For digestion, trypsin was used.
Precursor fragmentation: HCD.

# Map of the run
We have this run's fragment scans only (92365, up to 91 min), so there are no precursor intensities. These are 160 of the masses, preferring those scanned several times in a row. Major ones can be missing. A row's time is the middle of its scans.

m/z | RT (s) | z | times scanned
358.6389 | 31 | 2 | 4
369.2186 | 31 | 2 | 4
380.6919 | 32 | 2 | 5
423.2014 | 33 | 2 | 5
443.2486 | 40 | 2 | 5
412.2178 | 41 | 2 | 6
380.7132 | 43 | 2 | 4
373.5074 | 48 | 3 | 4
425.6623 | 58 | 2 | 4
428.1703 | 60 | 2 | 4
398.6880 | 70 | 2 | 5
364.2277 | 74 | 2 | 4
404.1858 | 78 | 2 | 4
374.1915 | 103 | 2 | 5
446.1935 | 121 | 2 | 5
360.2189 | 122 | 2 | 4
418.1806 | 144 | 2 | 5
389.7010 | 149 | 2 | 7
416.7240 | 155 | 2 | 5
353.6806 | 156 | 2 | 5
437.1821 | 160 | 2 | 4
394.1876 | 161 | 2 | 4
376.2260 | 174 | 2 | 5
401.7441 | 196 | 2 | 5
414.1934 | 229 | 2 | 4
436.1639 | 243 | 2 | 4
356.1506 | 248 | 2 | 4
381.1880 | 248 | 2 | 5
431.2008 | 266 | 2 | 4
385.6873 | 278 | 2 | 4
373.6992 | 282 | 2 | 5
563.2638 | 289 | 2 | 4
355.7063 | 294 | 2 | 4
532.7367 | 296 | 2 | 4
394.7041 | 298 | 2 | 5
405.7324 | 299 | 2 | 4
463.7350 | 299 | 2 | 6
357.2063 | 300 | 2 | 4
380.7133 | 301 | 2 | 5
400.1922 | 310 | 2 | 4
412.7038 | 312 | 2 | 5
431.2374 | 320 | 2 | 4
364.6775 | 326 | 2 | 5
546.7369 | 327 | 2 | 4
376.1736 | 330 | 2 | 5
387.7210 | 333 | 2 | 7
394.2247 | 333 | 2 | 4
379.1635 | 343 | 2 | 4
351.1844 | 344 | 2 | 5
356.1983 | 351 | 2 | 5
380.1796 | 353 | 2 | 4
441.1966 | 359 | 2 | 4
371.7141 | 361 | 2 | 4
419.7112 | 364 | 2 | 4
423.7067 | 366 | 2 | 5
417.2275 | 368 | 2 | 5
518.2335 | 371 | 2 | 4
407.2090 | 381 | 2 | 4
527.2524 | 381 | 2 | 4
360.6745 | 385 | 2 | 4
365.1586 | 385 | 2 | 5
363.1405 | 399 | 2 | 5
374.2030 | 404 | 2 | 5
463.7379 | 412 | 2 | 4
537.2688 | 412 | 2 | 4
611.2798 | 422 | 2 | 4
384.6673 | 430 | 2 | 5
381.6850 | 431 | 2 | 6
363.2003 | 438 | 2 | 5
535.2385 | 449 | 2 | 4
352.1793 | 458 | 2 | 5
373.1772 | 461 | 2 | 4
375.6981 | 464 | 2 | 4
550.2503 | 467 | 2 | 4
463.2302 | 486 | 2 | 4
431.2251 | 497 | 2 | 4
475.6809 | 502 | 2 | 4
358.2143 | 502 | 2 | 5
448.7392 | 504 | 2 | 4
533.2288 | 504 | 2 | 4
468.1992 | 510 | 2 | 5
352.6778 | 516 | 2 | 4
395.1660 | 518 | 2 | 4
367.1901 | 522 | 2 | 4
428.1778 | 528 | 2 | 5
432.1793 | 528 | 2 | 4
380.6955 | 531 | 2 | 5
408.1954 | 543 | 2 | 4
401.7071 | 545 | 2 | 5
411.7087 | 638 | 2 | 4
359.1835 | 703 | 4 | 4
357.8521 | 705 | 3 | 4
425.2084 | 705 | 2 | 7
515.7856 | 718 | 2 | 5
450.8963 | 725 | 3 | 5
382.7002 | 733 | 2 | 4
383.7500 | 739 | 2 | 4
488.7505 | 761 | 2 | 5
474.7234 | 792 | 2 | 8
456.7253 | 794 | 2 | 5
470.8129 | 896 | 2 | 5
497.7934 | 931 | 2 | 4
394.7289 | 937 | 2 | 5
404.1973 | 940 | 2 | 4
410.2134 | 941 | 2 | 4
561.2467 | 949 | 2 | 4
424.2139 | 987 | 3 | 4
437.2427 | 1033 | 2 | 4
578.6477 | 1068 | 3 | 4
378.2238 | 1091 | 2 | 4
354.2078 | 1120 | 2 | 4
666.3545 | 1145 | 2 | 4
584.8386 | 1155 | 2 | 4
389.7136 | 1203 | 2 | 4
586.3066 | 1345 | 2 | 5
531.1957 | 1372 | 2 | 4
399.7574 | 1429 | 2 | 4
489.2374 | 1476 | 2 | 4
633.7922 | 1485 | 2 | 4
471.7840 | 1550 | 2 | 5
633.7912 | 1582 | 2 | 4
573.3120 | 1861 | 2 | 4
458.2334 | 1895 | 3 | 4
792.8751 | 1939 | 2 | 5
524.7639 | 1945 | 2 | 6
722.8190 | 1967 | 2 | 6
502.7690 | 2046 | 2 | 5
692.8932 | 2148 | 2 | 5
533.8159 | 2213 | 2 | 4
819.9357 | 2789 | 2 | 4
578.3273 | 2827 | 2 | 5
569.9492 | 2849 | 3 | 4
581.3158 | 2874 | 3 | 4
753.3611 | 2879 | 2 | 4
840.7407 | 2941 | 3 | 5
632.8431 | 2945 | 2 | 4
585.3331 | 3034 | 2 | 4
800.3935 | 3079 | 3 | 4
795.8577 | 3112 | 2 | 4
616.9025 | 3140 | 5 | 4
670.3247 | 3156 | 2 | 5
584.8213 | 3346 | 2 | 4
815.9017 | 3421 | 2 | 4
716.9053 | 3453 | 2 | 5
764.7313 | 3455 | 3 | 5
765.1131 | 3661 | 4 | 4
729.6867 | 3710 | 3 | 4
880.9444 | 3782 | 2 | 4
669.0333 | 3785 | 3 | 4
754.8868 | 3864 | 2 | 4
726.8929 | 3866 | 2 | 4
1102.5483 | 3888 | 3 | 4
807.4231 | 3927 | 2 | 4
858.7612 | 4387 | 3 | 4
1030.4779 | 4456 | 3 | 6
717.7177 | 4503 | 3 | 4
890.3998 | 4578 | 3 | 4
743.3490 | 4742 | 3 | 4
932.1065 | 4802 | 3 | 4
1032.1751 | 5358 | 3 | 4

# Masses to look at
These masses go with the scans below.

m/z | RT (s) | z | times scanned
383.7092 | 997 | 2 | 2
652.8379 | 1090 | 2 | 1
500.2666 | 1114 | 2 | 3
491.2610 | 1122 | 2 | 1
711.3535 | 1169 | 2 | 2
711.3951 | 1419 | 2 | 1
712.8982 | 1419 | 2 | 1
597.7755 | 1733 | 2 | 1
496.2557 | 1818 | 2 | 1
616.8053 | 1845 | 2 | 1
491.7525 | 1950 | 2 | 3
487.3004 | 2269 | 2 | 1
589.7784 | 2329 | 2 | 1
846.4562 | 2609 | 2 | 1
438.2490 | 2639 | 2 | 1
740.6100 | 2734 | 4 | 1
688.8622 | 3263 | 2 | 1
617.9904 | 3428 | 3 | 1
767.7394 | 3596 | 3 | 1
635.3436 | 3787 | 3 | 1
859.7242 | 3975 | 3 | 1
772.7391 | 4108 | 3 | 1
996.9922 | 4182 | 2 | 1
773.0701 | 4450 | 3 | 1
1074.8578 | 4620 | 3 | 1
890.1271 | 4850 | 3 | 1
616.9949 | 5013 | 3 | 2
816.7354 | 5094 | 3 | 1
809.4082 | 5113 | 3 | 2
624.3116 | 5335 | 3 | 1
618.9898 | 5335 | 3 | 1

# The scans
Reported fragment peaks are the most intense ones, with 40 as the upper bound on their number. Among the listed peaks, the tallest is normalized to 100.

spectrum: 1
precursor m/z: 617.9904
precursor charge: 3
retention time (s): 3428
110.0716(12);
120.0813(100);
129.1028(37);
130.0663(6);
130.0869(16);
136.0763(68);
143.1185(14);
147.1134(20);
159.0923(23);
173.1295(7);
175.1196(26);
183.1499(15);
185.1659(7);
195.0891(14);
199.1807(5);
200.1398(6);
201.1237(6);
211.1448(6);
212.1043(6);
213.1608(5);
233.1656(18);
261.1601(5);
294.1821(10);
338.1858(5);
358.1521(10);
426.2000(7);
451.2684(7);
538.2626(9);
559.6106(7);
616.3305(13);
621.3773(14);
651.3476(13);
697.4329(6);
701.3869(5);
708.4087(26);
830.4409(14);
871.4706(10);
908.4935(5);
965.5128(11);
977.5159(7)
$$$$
Identified fragments: [(136.0763, "Y immonium"), (159.0923, "W immonium"), (175.1196, "y1"), (538.2626, "y4"), (651.3476, "y5"), (701.3869, "b7"), (908.4935, "y8"), (965.5128, "y9")]
Interpretation: SKGDSLLWGGSLIEYAR
Estimated confidence: fairly confident

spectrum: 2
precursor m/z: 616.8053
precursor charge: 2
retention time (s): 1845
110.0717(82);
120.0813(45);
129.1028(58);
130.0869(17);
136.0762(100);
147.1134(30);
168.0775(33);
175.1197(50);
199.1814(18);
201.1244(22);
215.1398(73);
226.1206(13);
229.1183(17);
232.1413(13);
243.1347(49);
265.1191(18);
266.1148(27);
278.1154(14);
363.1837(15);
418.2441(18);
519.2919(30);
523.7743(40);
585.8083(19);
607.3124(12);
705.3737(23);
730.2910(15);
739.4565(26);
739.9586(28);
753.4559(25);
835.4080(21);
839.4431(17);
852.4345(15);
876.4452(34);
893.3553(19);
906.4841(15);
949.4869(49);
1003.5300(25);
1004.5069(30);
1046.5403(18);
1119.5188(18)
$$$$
Identified fragments: [(175.1197, "y1"), (201.1244, "a2"), (229.1183, "b2"), (232.1413, "y2"), (418.2441, "y4"), (519.2919, "y5"), (705.3737, "y6"), (876.4452, "y8"), (1004.5069, "y9"), (1119.5188, "y10")]
Interpretation: IDQGNWTSVGR
Estimated confidence: confident

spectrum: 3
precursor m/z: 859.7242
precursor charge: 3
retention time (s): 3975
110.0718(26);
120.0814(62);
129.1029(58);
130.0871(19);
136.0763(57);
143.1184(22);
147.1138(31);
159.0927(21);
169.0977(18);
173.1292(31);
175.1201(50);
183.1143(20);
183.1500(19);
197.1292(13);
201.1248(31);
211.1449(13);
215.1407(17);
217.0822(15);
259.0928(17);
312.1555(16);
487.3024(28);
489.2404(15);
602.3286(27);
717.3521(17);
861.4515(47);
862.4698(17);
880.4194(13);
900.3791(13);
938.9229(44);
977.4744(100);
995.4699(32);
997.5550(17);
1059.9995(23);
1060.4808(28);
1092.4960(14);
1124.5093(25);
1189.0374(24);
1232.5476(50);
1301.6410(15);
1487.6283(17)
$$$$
Identified fragments: [(120.0814, "F immonium"), (136.0763, "Y immonium"), (173.1292, "a2"), (175.1201, "y1"), (183.1143, "b2-H2O"), (197.1292, "internal LT-H2O"), (201.1248, "b2"), (215.1407, "internal LT"), (217.0822, "internal SE"), (259.0928, "internal EE"), (312.1555, "b3-H2O"), (487.3024, "y4"), (489.2404, "y8++"), (602.3286, "y5"), (717.3521, "y6"), (880.4194, "y7"), (938.9229, "y16++"), (977.4744, "y8"), (995.4699, "y17++"), (1059.9995, "y18++"), (1092.4960, "y9"), (1124.5093, "y19++"), (1189.0374, "y20++"), (1232.5476, "y21++")]
Interpretation: ISEEEISFLTQGEDPYDDNVVR with a sodium ion in place of a proton (+21.982 Da); the site is not settled
Estimated confidence: fairly confident

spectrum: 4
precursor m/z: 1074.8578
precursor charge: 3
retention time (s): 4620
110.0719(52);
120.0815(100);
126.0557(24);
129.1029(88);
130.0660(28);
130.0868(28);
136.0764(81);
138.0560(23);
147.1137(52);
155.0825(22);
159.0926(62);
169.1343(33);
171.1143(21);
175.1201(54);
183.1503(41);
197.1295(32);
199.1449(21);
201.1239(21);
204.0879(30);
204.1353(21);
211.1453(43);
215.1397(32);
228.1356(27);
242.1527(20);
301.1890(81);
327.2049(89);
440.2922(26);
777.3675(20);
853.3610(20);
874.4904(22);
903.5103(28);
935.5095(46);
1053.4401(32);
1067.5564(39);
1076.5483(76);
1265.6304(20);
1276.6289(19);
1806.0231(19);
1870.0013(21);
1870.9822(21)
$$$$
Identified fragments: [(120.0815, "F immonium"), (129.1029, "b2++"), (130.0868, "y1-NH3"), (147.1137, "y1"), (159.0926, "W immonium"), (853.3610, "y7"), (1053.4401, "y9"), (1076.5483, "b19-NH3++")]
Interpretation: KKIEDAIDQAISWLDSNQLAEADEFEDK via the M+1 peak
Estimated confidence: tentative

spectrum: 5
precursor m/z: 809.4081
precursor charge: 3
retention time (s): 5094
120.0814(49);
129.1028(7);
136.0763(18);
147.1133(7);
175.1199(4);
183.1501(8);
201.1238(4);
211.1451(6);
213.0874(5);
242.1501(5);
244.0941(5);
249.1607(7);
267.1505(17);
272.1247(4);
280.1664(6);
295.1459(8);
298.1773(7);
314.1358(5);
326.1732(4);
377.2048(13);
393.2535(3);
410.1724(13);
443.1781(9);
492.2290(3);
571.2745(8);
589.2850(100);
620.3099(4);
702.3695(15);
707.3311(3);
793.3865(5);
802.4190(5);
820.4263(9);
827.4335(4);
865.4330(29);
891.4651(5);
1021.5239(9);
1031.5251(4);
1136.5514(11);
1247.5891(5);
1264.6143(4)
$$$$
Identified fragments: [(120.0814, "F immonium"), (129.1028, "y1-H2O"), (136.0763, "Y immonium"), (147.1133, "y1"), (183.1501, "internal PL-CO"), (201.1238, "internal LS"), (211.1451, "internal PL"), (213.0874, "internal DP"), (242.1501, "internal LQ"), (244.0941, "internal QD"), (267.1505, "a2"), (272.1247, "internal DGV"), (280.1664, "internal PLS-H2O"), (295.1459, "b2"), (298.1773, "internal PLS"), (314.1358, "internal PDT"), (326.1732, "internal DPL"), (377.2048, "y3"), (410.1724, "b3"), (443.1781, "internal PDTE"), (492.2290, "y4"), (571.2745, "y5-H2O"), (589.2850, "y5"), (620.3099, "b5"), (702.3695, "y6"), (802.4190, "b7-H2O"), (820.4263, "b7"), (865.4330, "y7"), (891.4651, "b8"), (1021.5239, "y9"), (1031.5251, "b10-H2O"), (1136.5514, "y10"), (1247.5891, "y11-NH3"), (1264.6143, "y11")]
Interpretation: FFDPLSLAGTLQDGVYIPDTEK
Estimated confidence: confident

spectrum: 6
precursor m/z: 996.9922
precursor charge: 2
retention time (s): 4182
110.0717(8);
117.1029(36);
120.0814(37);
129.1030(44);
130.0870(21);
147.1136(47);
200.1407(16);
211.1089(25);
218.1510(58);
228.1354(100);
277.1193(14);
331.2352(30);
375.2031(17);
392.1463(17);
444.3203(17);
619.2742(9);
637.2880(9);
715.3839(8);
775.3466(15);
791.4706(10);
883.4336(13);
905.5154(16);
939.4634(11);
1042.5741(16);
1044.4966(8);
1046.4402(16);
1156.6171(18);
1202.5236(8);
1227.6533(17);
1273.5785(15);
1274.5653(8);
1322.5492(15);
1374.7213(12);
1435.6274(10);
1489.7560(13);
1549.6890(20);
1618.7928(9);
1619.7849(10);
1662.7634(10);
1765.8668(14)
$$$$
Identified fragments: [(110.0717, "H immonium"), (120.0814, "F immonium"), (129.1030, "y1-H2O"), (130.0870, "y1-NH3"), (147.1136, "y1"), (200.1407, "a2"), (211.1089, "b2-NH3"), (218.1510, "y2"), (228.1354, "b2"), (277.1193, "internal FE"), (331.2352, "y3"), (375.2031, "b3"), (392.1463, "internal FED"), (444.3203, "y4"), (619.2742, "b5"), (637.2880, "b11++"), (775.3466, "b13++"), (791.4706, "y7"), (883.4336, "y15++"), (905.5154, "y8"), (1042.5741, "y9"), (1156.6171, "y10"), (1202.5236, "b10"), (1227.6533, "y11"), (1273.5785, "b11"), (1374.7213, "y12"), (1489.7560, "y13"), (1549.6890, "b13"), (1618.7928, "y14"), (1619.7849, "y14 isotope"), (1662.7634, "b14"), (1765.8668, "y15")]
Interpretation: VQFEDFANHNAFELLAK
Estimated confidence: confident

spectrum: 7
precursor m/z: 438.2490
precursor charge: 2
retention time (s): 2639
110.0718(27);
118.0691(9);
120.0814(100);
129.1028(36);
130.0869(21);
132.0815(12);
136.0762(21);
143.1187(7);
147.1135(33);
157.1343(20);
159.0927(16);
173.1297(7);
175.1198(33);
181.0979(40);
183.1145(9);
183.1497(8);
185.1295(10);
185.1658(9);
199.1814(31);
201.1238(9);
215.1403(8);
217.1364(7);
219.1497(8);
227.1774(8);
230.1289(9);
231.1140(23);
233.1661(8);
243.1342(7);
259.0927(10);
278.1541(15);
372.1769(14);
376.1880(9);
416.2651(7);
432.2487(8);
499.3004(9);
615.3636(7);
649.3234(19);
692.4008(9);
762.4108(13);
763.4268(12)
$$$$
Identified fragments: [(129.1028, "y1-H2O"), (130.0869, "y1-NH3"), (147.1135, "y1"), (199.1814, "a2"), (227.1774, "b2"), (278.1541, "y2"), (372.1769, "internal LEE"), (649.3234, "y5"), (762.4108, "y6")]
Interpretation: LLEELMK
Estimated confidence: fairly confident
Next best: IIEELMK (doubtful)
Leucine and isoleucine cannot be told apart here.

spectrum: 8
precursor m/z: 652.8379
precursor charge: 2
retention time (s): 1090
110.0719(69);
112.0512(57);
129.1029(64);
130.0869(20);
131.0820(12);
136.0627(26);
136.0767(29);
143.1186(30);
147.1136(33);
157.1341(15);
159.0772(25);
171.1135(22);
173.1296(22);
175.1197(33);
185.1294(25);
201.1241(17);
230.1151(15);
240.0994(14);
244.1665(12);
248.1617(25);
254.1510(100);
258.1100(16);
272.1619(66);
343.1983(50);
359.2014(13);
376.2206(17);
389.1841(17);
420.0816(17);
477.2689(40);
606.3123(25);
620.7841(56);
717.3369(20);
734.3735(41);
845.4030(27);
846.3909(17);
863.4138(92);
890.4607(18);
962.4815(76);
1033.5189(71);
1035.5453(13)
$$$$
Identified fragments: [(129.1029, "y1-H2O"), (130.0869, "y1-NH3"), (131.0820, "a2"), (143.1186, "internal AV-CO"), (147.1136, "y1"), (157.1341, "internal IA-CO"), (159.0772, "b2"), (171.1135, "internal AV"), (173.1296, "internal SI-CO"), (185.1294, "internal IA"), (201.1241, "internal SI"), (230.1151, "internal TQ"), (240.0994, "internal EQ-H2O"), (244.1665, "a3"), (248.1617, "y2"), (254.1510, "b3-H2O"), (258.1100, "internal EQ"), (272.1619, "b3"), (343.1983, "b4"), (376.2206, "y3"), (477.2689, "y4"), (606.3123, "y5"), (734.3735, "y6"), (845.4030, "y7-H2O"), (846.3909, "y7-NH3"), (863.4138, "y7"), (962.4815, "y8"), (1033.5189, "y9")]
Interpretation: ASIAVEQETQTK
Estimated confidence: confident

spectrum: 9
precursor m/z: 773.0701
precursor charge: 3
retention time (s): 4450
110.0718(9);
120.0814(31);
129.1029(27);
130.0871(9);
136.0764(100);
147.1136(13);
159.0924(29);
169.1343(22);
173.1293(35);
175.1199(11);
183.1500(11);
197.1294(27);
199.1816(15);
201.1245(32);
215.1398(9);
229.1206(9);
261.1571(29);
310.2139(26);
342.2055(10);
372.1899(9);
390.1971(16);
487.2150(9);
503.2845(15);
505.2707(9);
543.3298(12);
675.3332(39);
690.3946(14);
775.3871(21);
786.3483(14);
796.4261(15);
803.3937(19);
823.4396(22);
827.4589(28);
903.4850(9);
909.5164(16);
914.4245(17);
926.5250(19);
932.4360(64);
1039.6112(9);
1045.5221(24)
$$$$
Identified fragments: [(129.1029, "y1-H2O"), (130.0871, "y1-NH3"), (136.0764, "Y immonium"), (147.1136, "y1"), (169.1343, "internal PV-CO"), (173.1293, "a2"), (197.1294, "internal PV"), (201.1245, "b2"), (229.1206, "internal DL"), (261.1571, "y3"), (310.2139, "internal PVL"), (372.1899, "y4-H2O"), (390.1971, "y4"), (503.2845, "y5"), (675.3332, "y7"), (803.3937, "y8"), (914.4245, "y9-H2O"), (932.4360, "y9"), (1045.5221, "y10")]
Interpretation: SLYPVLLSN[Deamidated]GNLIEQGDLEGGK
Estimated confidence: leaning
Next best: SLYPVLLSNGN[Deamidated]LIEQGDLEGGK (doubtful)
Positional isomers that this scan does not fully resolve.

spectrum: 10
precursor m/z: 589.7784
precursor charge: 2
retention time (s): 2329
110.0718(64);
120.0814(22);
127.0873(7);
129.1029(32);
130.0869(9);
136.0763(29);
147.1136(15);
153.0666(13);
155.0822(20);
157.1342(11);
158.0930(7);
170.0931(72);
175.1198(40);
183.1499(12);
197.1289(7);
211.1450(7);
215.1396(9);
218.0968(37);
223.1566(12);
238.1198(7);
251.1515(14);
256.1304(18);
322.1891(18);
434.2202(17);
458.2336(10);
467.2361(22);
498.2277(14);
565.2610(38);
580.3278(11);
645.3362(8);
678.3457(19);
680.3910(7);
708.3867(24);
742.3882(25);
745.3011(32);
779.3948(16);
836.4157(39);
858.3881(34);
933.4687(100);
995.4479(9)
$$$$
Identified fragments: [(158.0930, "y1-NH3"), (175.1198, "y1"), (218.0968, "a2"), (238.1198, "internal PGT-H2O"), (256.1304, "internal PGT"), (434.2202, "y4"), (458.2336, "y9-H2O++"), (467.2361, "y9++"), (565.2610, "y5"), (678.3457, "y6"), (779.3948, "y7"), (836.4157, "y8"), (933.4687, "y9")]
Interpretation: NMPGTIMAMGR
Estimated confidence: confident

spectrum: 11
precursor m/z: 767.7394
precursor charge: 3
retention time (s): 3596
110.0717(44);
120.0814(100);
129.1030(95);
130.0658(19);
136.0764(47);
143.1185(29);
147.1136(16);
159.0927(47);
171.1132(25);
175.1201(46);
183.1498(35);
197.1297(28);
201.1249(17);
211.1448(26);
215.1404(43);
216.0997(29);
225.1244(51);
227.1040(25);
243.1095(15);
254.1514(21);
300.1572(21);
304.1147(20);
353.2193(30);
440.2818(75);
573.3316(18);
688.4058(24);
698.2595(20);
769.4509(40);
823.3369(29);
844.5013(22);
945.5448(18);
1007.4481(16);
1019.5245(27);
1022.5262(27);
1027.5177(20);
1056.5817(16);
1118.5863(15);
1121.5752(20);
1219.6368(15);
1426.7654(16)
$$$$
Identified fragments: [(110.0717, "H immonium"), (120.0814, "F immonium"), (175.1201, "y1"), (688.4058, "y6"), (769.4509, "y7-H2O"), (844.5013, "y8"), (945.5448, "y9"), (1019.5245, "b19-H2O++"), (1027.5177, "b9"), (1056.5817, "y10-H2O")]
Interpretation: SAQFEHTLLVTETGVEVLTAR
Estimated confidence: fairly confident

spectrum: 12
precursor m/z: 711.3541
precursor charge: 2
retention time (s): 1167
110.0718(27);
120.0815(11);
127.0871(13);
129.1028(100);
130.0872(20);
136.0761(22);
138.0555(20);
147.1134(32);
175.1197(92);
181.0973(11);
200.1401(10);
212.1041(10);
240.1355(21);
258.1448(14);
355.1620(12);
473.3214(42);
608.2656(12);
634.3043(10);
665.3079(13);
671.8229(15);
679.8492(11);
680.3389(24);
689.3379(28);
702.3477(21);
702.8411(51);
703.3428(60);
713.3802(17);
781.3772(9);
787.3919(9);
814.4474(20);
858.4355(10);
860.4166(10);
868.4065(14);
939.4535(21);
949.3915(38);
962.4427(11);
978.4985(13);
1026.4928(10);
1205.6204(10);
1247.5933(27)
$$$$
Identified fragments: none
Interpretation: unknown

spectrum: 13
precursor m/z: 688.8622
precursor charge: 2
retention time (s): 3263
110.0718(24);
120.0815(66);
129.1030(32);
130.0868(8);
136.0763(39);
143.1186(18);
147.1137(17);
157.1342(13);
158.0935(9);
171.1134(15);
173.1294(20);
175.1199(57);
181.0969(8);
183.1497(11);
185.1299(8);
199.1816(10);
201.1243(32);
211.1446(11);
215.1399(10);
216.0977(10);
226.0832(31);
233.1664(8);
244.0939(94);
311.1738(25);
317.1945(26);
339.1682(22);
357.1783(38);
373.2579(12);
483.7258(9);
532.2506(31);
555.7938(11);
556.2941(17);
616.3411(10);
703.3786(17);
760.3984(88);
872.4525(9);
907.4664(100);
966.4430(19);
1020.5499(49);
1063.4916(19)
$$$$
Identified fragments: [(120.0815, "F immonium"), (157.1342, "internal AI-CO"), (158.0935, "y1-NH3"), (175.1199, "y1"), (185.1299, "internal AI"), (216.0977, "a2"), (226.0832, "b2-H2O"), (244.0939, "b2"), (317.1945, "y3"), (339.1682, "b3-H2O"), (357.1783, "b3"), (616.3411, "y6"), (703.3786, "y7"), (760.3984, "y8"), (907.4664, "y9"), (1020.5499, "y10")]
Interpretation: ENILFGSAIDAAR
Estimated confidence: confident

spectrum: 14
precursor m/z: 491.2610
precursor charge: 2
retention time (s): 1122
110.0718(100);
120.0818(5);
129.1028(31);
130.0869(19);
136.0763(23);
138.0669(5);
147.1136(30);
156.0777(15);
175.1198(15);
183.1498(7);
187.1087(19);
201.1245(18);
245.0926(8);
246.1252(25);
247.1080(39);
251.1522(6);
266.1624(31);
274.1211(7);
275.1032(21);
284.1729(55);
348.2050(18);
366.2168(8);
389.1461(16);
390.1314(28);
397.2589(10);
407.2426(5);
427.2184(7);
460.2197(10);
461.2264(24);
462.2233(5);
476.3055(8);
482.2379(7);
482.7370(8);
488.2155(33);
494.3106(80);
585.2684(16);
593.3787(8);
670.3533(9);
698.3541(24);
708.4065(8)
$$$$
Identified fragments: [(110.0718, "H immonium"), (129.1028, "y1-H2O"), (130.0869, "y1-NH3"), (136.0763, "Y immonium"), (147.1136, "y1"), (251.1522, "internal LH"), (266.1624, "y2-H2O"), (274.1211, "b2-H2O"), (275.1032, "b2-NH3"), (284.1729, "y2"), (348.2050, "internal PLH"), (389.1461, "b3"), (397.2589, "y3"), (460.2197, "a4"), (488.2155, "b4"), (494.3106, "y4"), (585.2684, "b5"), (593.3787, "y5"), (698.3541, "b6")]
Interpretation: QYD[Dehydrated]VPLHK
Estimated confidence: leaning

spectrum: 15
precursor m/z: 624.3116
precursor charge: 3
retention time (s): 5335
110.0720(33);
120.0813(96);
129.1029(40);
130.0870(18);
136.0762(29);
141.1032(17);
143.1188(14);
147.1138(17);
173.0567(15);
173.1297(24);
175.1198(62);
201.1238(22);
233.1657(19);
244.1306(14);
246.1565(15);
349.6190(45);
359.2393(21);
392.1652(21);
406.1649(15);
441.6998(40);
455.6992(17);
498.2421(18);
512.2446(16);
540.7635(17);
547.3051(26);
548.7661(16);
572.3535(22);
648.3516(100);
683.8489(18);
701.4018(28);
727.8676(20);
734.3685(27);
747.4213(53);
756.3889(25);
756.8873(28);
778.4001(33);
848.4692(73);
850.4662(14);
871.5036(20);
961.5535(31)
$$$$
Identified fragments: [(173.0567, "b2"), (175.1198, "y1"), (244.1306, "a3"), (547.3051, "y4"), (648.3516, "y5"), (747.4213, "y6"), (848.4692, "y7"), (961.5535, "y8")]
Interpretation: DGVTATDLVLTVTQMLR with a calcium ion in place of two protons (+37.947 Da); the site is not settled
Estimated confidence: tentative

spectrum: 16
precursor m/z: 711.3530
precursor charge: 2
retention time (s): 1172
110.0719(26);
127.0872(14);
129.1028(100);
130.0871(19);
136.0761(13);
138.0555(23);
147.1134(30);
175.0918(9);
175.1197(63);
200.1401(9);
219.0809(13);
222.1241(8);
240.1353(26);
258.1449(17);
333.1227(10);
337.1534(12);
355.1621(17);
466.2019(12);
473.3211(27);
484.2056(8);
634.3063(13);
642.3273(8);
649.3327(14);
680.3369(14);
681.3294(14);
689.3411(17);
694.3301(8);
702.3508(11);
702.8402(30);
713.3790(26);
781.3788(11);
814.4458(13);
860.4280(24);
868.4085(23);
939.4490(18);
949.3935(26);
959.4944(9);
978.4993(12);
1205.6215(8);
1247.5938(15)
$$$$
Identified fragments: none
Interpretation: unknown

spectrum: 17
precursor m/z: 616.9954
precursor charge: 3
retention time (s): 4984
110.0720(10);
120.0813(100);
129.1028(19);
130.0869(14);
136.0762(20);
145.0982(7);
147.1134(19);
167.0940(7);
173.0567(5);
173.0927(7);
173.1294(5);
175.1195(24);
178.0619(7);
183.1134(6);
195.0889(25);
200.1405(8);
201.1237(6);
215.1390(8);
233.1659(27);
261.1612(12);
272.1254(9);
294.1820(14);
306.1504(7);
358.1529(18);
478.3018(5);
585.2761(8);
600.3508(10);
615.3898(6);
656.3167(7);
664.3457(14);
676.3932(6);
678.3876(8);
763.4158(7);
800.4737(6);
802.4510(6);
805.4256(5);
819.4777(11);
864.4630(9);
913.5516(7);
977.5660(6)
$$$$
Identified fragments: [(173.0567, "b2"), (175.1195, "y1"), (272.1254, "b3"), (600.3508, "y5-CH4SO"), (664.3457, "y5"), (763.4158, "y6"), (864.4630, "y7"), (913.5516, "y8-CH4SO")]
Interpretation: DGVTATDLVLTVTQM[Oxidation]LR
Estimated confidence: fairly confident

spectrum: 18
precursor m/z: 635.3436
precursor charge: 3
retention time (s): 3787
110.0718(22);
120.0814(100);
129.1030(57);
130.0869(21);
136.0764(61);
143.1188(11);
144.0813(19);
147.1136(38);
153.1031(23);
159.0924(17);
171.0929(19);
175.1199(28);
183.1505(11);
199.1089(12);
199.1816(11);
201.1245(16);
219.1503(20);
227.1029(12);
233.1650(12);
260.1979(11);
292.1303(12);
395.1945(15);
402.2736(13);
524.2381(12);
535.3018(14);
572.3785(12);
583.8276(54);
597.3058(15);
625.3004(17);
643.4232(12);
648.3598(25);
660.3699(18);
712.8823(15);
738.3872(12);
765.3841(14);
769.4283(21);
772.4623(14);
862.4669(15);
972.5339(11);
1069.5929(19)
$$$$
Identified fragments: [(129.1030, "y1-H2O"), (130.0869, "y1-NH3"), (136.0764, "Y immonium"), (143.1188, "a2"), (147.1136, "y1"), (153.1031, "b2-H2O"), (260.1979, "y2"), (292.1303, "internal YGA"), (395.1945, "internal PPAE"), (402.2736, "y4"), (524.2381, "internal PPAEE"), (535.3018, "y11++"), (572.3785, "y6"), (583.8276, "y12++"), (597.3058, "a6"), (625.3004, "b6"), (643.4232, "y7"), (738.3872, "b7"), (772.4623, "y8"), (972.5339, "y10"), (1069.5929, "y11")]
Interpretation: LGYGAYIPPAEEAAVAALK
Estimated confidence: confident

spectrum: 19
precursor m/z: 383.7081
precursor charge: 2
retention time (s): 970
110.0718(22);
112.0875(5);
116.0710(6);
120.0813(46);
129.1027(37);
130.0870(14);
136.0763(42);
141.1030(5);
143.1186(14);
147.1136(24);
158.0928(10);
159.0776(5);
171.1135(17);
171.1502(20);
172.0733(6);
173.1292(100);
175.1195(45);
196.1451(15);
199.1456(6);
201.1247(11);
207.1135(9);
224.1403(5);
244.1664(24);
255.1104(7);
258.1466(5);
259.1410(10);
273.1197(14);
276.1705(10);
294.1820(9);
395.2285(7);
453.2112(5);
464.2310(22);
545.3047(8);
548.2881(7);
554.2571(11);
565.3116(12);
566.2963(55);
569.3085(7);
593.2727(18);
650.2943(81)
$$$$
Identified fragments: [(120.0813, "F immonium"), (129.1027, "y1-H2O"), (130.0870, "y1-NH3"), (147.1136, "y1"), (173.1292, "a2"), (201.1247, "b2"), (255.1104, "internal GNT-H2O"), (258.1466, "b3"), (273.1197, "internal GNT"), (276.1705, "y2-H2O"), (294.1820, "y2"), (395.2285, "y3"), (548.2881, "y5-H2O"), (566.2963, "y5")]
Interpretation: SLGNTFK
Estimated confidence: confident

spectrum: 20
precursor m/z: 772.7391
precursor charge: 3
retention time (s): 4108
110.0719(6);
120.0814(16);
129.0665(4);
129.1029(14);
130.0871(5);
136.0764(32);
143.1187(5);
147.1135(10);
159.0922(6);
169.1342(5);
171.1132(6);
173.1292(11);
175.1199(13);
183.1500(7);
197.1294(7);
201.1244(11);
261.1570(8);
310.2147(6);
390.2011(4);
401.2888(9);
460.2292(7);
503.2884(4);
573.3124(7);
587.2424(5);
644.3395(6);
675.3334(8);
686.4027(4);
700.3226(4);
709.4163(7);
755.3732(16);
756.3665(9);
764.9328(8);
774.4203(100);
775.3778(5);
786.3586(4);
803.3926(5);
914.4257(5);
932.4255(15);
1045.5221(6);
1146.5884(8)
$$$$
Identified fragments: [(129.1029, "y1-H2O"), (130.0871, "y1-NH3"), (136.0764, "Y immonium"), (147.1135, "y1"), (173.1292, "a2"), (201.1244, "b2"), (261.1570, "y3"), (310.2147, "internal PVL"), (390.2011, "y4"), (503.2884, "y5"), (675.3334, "y7"), (803.3926, "y8"), (914.4257, "y9-H2O"), (1045.5221, "y10")]
Interpretation: SLYPVLLSNGNLIEQGDLEGGK
Estimated confidence: fairly confident

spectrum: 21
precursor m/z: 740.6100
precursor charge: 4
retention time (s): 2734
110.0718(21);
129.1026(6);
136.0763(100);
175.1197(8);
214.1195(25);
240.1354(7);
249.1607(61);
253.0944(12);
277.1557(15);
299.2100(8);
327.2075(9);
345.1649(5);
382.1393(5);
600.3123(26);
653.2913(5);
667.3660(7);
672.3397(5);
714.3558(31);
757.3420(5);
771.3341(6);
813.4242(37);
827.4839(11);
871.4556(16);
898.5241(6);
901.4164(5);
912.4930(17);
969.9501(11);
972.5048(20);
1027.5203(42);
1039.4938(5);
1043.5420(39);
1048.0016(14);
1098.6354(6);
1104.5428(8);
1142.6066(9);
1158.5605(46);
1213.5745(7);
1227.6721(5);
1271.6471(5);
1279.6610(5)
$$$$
Identified fragments: [(110.0718, "H immonium"), (136.0763, "Y immonium"), (175.1197, "y1"), (249.1607, "a2"), (253.0944, "internal DH"), (277.1557, "b2"), (667.3660, "y6"), (871.4556, "y8"), (901.4164, "y16++"), (969.9501, "y17++"), (972.5048, "y9"), (1043.5420, "y10"), (1048.0016, "y19++"), (1104.5428, "y20++"), (1142.6066, "y11"), (1213.5745, "y22++"), (1279.6610, "y12")]
Interpretation: YLGTVSMIGVHYEDDHVATGFGNHLAR
Estimated confidence: confident

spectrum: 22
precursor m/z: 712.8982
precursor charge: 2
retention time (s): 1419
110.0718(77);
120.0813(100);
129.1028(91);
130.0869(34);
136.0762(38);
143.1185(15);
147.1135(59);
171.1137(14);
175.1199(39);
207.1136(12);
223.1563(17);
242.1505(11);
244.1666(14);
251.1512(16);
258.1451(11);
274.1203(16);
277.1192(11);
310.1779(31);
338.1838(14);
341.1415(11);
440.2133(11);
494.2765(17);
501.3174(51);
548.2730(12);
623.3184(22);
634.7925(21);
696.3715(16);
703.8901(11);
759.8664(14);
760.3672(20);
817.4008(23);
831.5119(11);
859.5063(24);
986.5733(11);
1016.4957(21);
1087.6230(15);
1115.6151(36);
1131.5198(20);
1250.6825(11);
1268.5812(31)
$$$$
Identified fragments: [(110.0718, "H immonium"), (129.1028, "y1-H2O"), (130.0869, "y1-NH3"), (143.1185, "a2"), (147.1135, "y1"), (171.1137, "b2"), (242.1505, "b3"), (258.1451, "y2-H2O")]
Interpretation: AVAAHNALVAEVEK via the M+3 peak
Estimated confidence: doubtful

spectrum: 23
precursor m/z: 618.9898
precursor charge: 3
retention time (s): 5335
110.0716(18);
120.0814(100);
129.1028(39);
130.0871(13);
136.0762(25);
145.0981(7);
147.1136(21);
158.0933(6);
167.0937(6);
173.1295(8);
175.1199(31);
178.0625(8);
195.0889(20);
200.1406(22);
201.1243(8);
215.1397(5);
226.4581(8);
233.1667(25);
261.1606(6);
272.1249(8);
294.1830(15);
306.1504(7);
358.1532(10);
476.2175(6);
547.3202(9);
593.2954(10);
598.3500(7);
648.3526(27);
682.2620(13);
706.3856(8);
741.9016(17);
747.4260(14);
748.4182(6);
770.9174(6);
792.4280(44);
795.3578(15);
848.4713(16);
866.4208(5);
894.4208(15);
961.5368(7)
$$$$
Identified fragments: [(158.0933, "y1-NH3"), (175.1199, "y1"), (272.1249, "b3"), (648.3526, "y5"), (682.2620, "b7"), (706.3856, "y12++"), (741.9016, "y13++"), (747.4260, "y6"), (792.4280, "y14++"), (795.3578, "b8"), (848.4713, "y7"), (866.4208, "a9"), (894.4208, "b9")]
Interpretation: DGVTATDLVLTVTQMLR, carrying a sodium ion in place of a proton (+21.982 Da) at an undetermined site
Estimated confidence: fairly confident

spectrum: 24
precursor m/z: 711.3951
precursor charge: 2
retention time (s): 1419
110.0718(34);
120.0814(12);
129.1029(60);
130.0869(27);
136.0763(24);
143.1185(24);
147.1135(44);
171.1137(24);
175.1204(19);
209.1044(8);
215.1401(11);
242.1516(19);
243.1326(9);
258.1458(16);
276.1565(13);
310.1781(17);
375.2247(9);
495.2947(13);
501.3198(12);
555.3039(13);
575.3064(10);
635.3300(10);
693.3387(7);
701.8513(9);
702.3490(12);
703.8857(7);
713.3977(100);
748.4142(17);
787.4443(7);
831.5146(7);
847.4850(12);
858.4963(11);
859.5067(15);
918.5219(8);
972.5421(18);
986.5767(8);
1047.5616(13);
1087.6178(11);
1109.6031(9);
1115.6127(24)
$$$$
Identified fragments: [(110.0718, "H immonium"), (129.1029, "y1-H2O"), (130.0869, "y1-NH3"), (143.1185, "a2"), (147.1135, "y1"), (171.1137, "b2"), (209.1044, "internal AH"), (242.1516, "b3"), (258.1458, "y2-H2O"), (276.1565, "y2"), (375.2247, "y3"), (555.3039, "y10++"), (575.3064, "y5"), (635.3300, "b7"), (748.4142, "b8"), (847.4850, "b9"), (858.4963, "y8"), (918.5219, "b10"), (972.5421, "y9"), (1047.5616, "b11"), (1109.6031, "y10")]
Interpretation: AVAAHNALVAEVEK
Estimated confidence: fairly confident

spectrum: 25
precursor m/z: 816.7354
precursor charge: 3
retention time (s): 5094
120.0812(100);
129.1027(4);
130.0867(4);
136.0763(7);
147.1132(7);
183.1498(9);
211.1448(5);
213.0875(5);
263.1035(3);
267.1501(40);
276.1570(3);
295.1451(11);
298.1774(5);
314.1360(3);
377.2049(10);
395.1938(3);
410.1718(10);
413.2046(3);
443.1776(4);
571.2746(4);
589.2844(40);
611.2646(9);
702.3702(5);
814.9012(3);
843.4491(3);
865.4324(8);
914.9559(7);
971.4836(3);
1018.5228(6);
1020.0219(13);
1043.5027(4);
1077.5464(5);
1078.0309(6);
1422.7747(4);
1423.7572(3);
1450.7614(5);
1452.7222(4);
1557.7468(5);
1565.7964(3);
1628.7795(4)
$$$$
Against scan 5, the neutral mass is about 21.98 Da heavier. The peaks in common include that scan's b2, b3, y1, y3, y5, y6 and y7.
Identified fragments: [(120.0812, "F immonium"), (129.1027, "y1-H2O"), (130.0867, "y1-NH3"), (136.0763, "Y immonium"), (147.1132, "y1"), (183.1498, "internal PL-CO"), (211.1448, "internal PL"), (213.0875, "internal DP"), (263.1035, "internal FD"), (267.1501, "a2"), (276.1570, "y2"), (295.1451, "b2"), (298.1774, "internal PLS"), (314.1360, "internal PDT"), (377.2049, "y3"), (410.1718, "b3"), (413.2046, "internal DPLS"), (443.1776, "internal PDTE"), (571.2746, "y5-H2O"), (589.2844, "y5"), (702.3702, "y6"), (814.9012, "y15++"), (865.4324, "y7"), (914.9559, "y17++"), (1020.0219, "y19++"), (1077.5464, "y20++"), (1557.7468, "y14"), (1628.7795, "y15")]
Interpretation: FFDPLSLAGTLQDGVYIPDTEK + a sodium ion in place of a proton (+21.982 Da) (site open)
Estimated confidence: fairly confident

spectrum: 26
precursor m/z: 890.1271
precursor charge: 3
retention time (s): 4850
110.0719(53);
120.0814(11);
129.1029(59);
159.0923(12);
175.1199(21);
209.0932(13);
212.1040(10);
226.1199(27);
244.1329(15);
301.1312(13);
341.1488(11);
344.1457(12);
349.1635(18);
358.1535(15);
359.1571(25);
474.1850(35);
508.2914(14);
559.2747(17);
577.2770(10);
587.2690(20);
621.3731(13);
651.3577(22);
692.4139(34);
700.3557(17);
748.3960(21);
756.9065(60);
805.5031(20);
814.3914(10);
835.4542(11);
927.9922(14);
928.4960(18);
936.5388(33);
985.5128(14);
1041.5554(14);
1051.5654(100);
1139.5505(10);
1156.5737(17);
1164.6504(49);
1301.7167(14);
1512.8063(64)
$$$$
Identified fragments: [(110.0719, "H immonium"), (120.0814, "F immonium"), (159.0923, "W immonium"), (175.1199, "y1"), (212.1040, "internal PN"), (226.1199, "b2-H2O"), (244.1329, "b2"), (301.1312, "internal NW"), (341.1488, "b3-H2O"), (344.1457, "internal DDI"), (349.1635, "internal PNH"), (358.1535, "internal NWG"), (359.1571, "b3"), (474.1850, "b4"), (508.2914, "y4"), (559.2747, "a5"), (577.2770, "internal PNHID"), (587.2690, "b5"), (621.3731, "y5"), (651.3577, "y11++"), (692.4139, "y6"), (700.3557, "b6"), (748.3960, "y13-NH3++"), (756.9065, "y13++"), (805.5031, "y7"), (814.3914, "b7"), (927.9922, "y16++"), (928.4960, "y16++ isotope"), (936.5388, "y8"), (1041.5554, "y18++"), (1051.5654, "y9"), (1139.5505, "b10-NH3"), (1156.5737, "b10"), (1164.6504, "y10"), (1301.7167, "y11"), (1512.8063, "y13")]
Interpretation: DKDDILNWGVPNHIDMIALSFVR
Estimated confidence: confident

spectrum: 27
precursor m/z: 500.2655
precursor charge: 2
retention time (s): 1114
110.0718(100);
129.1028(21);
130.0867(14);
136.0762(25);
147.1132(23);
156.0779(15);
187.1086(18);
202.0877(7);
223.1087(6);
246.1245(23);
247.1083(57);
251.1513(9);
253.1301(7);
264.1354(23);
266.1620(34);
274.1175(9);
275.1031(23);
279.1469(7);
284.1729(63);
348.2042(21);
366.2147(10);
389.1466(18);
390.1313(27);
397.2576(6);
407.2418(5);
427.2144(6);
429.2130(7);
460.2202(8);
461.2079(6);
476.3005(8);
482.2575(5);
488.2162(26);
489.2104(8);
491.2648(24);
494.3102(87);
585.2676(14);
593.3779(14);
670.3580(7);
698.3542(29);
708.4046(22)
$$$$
Identified fragments: [(110.0718, "H immonium"), (129.1028, "y1-H2O"), (130.0867, "y1-NH3"), (136.0762, "Y immonium"), (147.1132, "y1"), (251.1513, "internal LH"), (264.1354, "a2"), (266.1620, "y2-H2O"), (274.1175, "b2-H2O"), (275.1031, "b2-NH3"), (284.1729, "y2"), (348.2042, "internal PLH"), (389.1466, "b3-H2O"), (390.1313, "b3-NH3"), (397.2576, "y3"), (427.2144, "b7++"), (476.3005, "y4-H2O"), (488.2162, "b4-H2O"), (491.2648, "precursor-H2O++"), (494.3102, "y4"), (585.2676, "b5-H2O"), (593.3779, "y5"), (698.3542, "b6-H2O"), (708.4046, "y6")]
Interpretation: QYDVPLHK
Estimated confidence: confident

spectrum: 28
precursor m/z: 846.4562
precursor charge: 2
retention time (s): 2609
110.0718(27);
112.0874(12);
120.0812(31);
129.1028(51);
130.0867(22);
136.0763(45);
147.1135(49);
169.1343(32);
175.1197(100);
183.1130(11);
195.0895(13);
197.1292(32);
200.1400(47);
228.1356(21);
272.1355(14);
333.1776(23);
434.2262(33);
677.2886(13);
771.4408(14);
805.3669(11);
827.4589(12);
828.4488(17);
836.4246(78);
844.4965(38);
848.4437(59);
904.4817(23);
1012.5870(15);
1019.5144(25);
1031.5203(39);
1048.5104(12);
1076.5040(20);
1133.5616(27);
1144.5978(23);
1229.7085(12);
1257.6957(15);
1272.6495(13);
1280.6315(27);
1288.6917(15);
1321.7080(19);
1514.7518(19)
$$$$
Identified fragments: [(112.0874, "R-NH3 immonium"), (120.0812, "F immonium"), (129.1028, "y1-H2O"), (130.0867, "y1-NH3"), (147.1135, "y1"), (333.1776, "y3"), (434.2262, "y4"), (1031.5203, "b9"), (1144.5978, "b10"), (1257.6957, "b11")]
Interpretation: FVREELGAELLTGEK via the M+1 peak
Estimated confidence: fairly confident

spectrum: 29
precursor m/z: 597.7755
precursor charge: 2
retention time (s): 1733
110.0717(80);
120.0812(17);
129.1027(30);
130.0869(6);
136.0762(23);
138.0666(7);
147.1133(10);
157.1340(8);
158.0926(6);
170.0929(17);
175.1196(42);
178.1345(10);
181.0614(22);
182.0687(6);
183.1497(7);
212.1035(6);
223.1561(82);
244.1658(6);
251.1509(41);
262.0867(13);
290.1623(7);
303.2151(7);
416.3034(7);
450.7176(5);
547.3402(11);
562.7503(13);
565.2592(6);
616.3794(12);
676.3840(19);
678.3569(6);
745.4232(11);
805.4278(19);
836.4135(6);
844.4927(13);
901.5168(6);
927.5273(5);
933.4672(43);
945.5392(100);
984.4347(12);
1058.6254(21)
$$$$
Against scan 10, the neutral mass is about 15.99 Da heavier. The peaks in common include scan 10's y1, y5, y8 and y9.
Identified fragments: [(158.0926, "y1-NH3"), (175.1196, "y1"), (262.0867, "b2"), (565.2592, "y5"), (836.4135, "y8"), (933.4672, "y9")]
Interpretation: NM[Oxidation]PGTIMAMGR
Estimated confidence: fairly confident

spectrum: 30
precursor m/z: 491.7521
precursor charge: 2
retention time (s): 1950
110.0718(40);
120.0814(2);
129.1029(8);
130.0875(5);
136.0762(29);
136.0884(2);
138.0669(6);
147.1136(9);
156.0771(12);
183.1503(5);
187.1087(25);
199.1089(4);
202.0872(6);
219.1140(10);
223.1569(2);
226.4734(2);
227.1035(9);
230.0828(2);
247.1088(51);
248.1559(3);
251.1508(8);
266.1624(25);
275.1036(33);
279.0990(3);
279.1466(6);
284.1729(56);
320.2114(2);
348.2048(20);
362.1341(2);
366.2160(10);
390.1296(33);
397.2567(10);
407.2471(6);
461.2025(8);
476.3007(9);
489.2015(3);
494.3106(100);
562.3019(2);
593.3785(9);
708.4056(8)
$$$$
Relative to scan 27, the neutral mass is about 17.03 Da lighter. Recurring here: that scan's y1, y2, y3, y4, y5 and y6.
Identified fragments: [(110.0718, "H immonium"), (129.1029, "y1-H2O"), (130.0875, "y1-NH3"), (136.0762, "Y immonium"), (147.1136, "y1"), (223.1569, "internal LH-CO"), (247.1088, "a2"), (251.1508, "internal LH"), (266.1624, "y2-H2O"), (275.1036, "b2"), (279.0990, "internal YD"), (284.1729, "y2"), (348.2048, "internal PLH"), (362.1341, "a3"), (390.1296, "b3"), (397.2567, "y3"), (461.2025, "a4"), (476.3007, "y4-H2O"), (489.2015, "b4"), (494.3106, "y4"), (593.3785, "y5"), (708.4056, "y6")]
Interpretation: [Gln->pyro-Glu]-QYDVPLHK
Estimated confidence: confident

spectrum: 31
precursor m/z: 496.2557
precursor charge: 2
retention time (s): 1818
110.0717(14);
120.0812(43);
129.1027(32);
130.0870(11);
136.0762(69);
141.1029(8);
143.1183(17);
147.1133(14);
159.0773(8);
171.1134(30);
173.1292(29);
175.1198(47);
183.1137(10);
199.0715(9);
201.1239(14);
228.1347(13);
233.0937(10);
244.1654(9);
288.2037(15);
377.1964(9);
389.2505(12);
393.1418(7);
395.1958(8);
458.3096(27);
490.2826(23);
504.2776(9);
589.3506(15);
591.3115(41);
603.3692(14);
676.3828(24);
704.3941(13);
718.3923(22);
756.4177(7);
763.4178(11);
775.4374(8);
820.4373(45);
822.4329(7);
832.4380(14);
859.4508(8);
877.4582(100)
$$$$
Identified fragments: [(175.1198, "y1"), (199.0715, "b2-H2O"), (389.2505, "y3"), (504.2776, "y4"), (591.3115, "y5"), (704.3941, "y6"), (775.4374, "y7")]
Interpretation: ESALSDLTR
Estimated confidence: confident

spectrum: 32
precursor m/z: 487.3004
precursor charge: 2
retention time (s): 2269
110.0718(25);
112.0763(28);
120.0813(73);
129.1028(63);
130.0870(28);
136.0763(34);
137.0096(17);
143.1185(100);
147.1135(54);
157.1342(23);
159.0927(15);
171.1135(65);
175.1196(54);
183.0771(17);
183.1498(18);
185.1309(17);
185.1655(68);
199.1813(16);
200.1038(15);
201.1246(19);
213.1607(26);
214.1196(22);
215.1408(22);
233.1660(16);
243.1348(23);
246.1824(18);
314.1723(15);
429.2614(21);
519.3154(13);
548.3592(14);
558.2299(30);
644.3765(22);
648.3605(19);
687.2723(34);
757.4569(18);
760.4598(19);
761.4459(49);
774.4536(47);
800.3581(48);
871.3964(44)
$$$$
Identified fragments: [(129.1028, "y1-H2O"), (130.0870, "y1-NH3"), (147.1135, "y1"), (185.1655, "a2"), (201.1246, "y4-NH3++"), (213.1607, "b2"), (519.3154, "y5"), (648.3605, "y6"), (761.4459, "y7")]
Interpretation: VLLETLASK
Estimated confidence: confident

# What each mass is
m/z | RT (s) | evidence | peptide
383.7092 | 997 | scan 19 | SLGNTFK
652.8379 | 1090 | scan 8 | ASIAVEQETQTK
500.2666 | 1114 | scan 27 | QYDVPLHK
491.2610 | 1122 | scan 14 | QYD[Dehydrated]VPLHK (uncertain)
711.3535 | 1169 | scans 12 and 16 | not assigned
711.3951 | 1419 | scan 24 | AVAAHNALVAEVEK
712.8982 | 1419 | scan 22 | AVAAHNALVAEVEK via the M+3 peak (only a guess)
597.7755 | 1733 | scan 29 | NM[Oxidation]PGTIMAMGR
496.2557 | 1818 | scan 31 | ESALSDLTR
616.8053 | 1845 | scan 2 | IDQGNWTSVGR
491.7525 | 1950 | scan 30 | [Gln->pyro-Glu]-QYDVPLHK
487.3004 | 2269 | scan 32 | VLLETLASK
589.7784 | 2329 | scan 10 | NMPGTIMAMGR
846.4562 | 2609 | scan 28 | FVREELGAELLTGEK via the M+1 peak
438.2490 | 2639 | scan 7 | LLEELMK
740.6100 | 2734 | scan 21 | YLGTVSMIGVHYEDDHVATGFGNHLAR
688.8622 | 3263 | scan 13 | ENILFGSAIDAAR
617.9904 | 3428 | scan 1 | SKGDSLLWGGSLIEYAR
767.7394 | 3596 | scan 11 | SAQFEHTLLVTETGVEVLTAR
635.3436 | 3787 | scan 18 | LGYGAYIPPAEEAAVAALK
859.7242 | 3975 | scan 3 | ISEEEISFLTQGEDPYDDNVVR + a sodium ion in place of a proton (+21.982 Da) (site open)
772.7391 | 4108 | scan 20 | SLYPVLLSNGNLIEQGDLEGGK
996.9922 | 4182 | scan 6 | VQFEDFANHNAFELLAK
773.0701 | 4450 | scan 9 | SLYPVLLSN[Deamidated]GNLIEQGDLEGGK (uncertain)
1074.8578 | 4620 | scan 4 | KKIEDAIDQAISWLDSNQLAEADEFEDK via the M+1 peak (uncertain)
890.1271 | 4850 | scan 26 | DKDDILNWGVPNHIDMIALSFVR
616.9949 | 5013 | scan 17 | DGVTATDLVLTVTQM[Oxidation]LR
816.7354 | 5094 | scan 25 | FFDPLSLAGTLQDGVYIPDTEK plus a sodium ion in place of a proton (+21.982 Da), site not determined
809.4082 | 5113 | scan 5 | FFDPLSLAGTLQDGVYIPDTEK
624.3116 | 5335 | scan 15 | DGVTATDLVLTVTQMLR, carrying a calcium ion in place of two protons (+37.947 Da) at an undetermined site (only a guess)
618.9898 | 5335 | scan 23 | DGVTATDLVLTVTQMLR with a sodium ion in place of a proton (+21.982 Da) (unlocalised)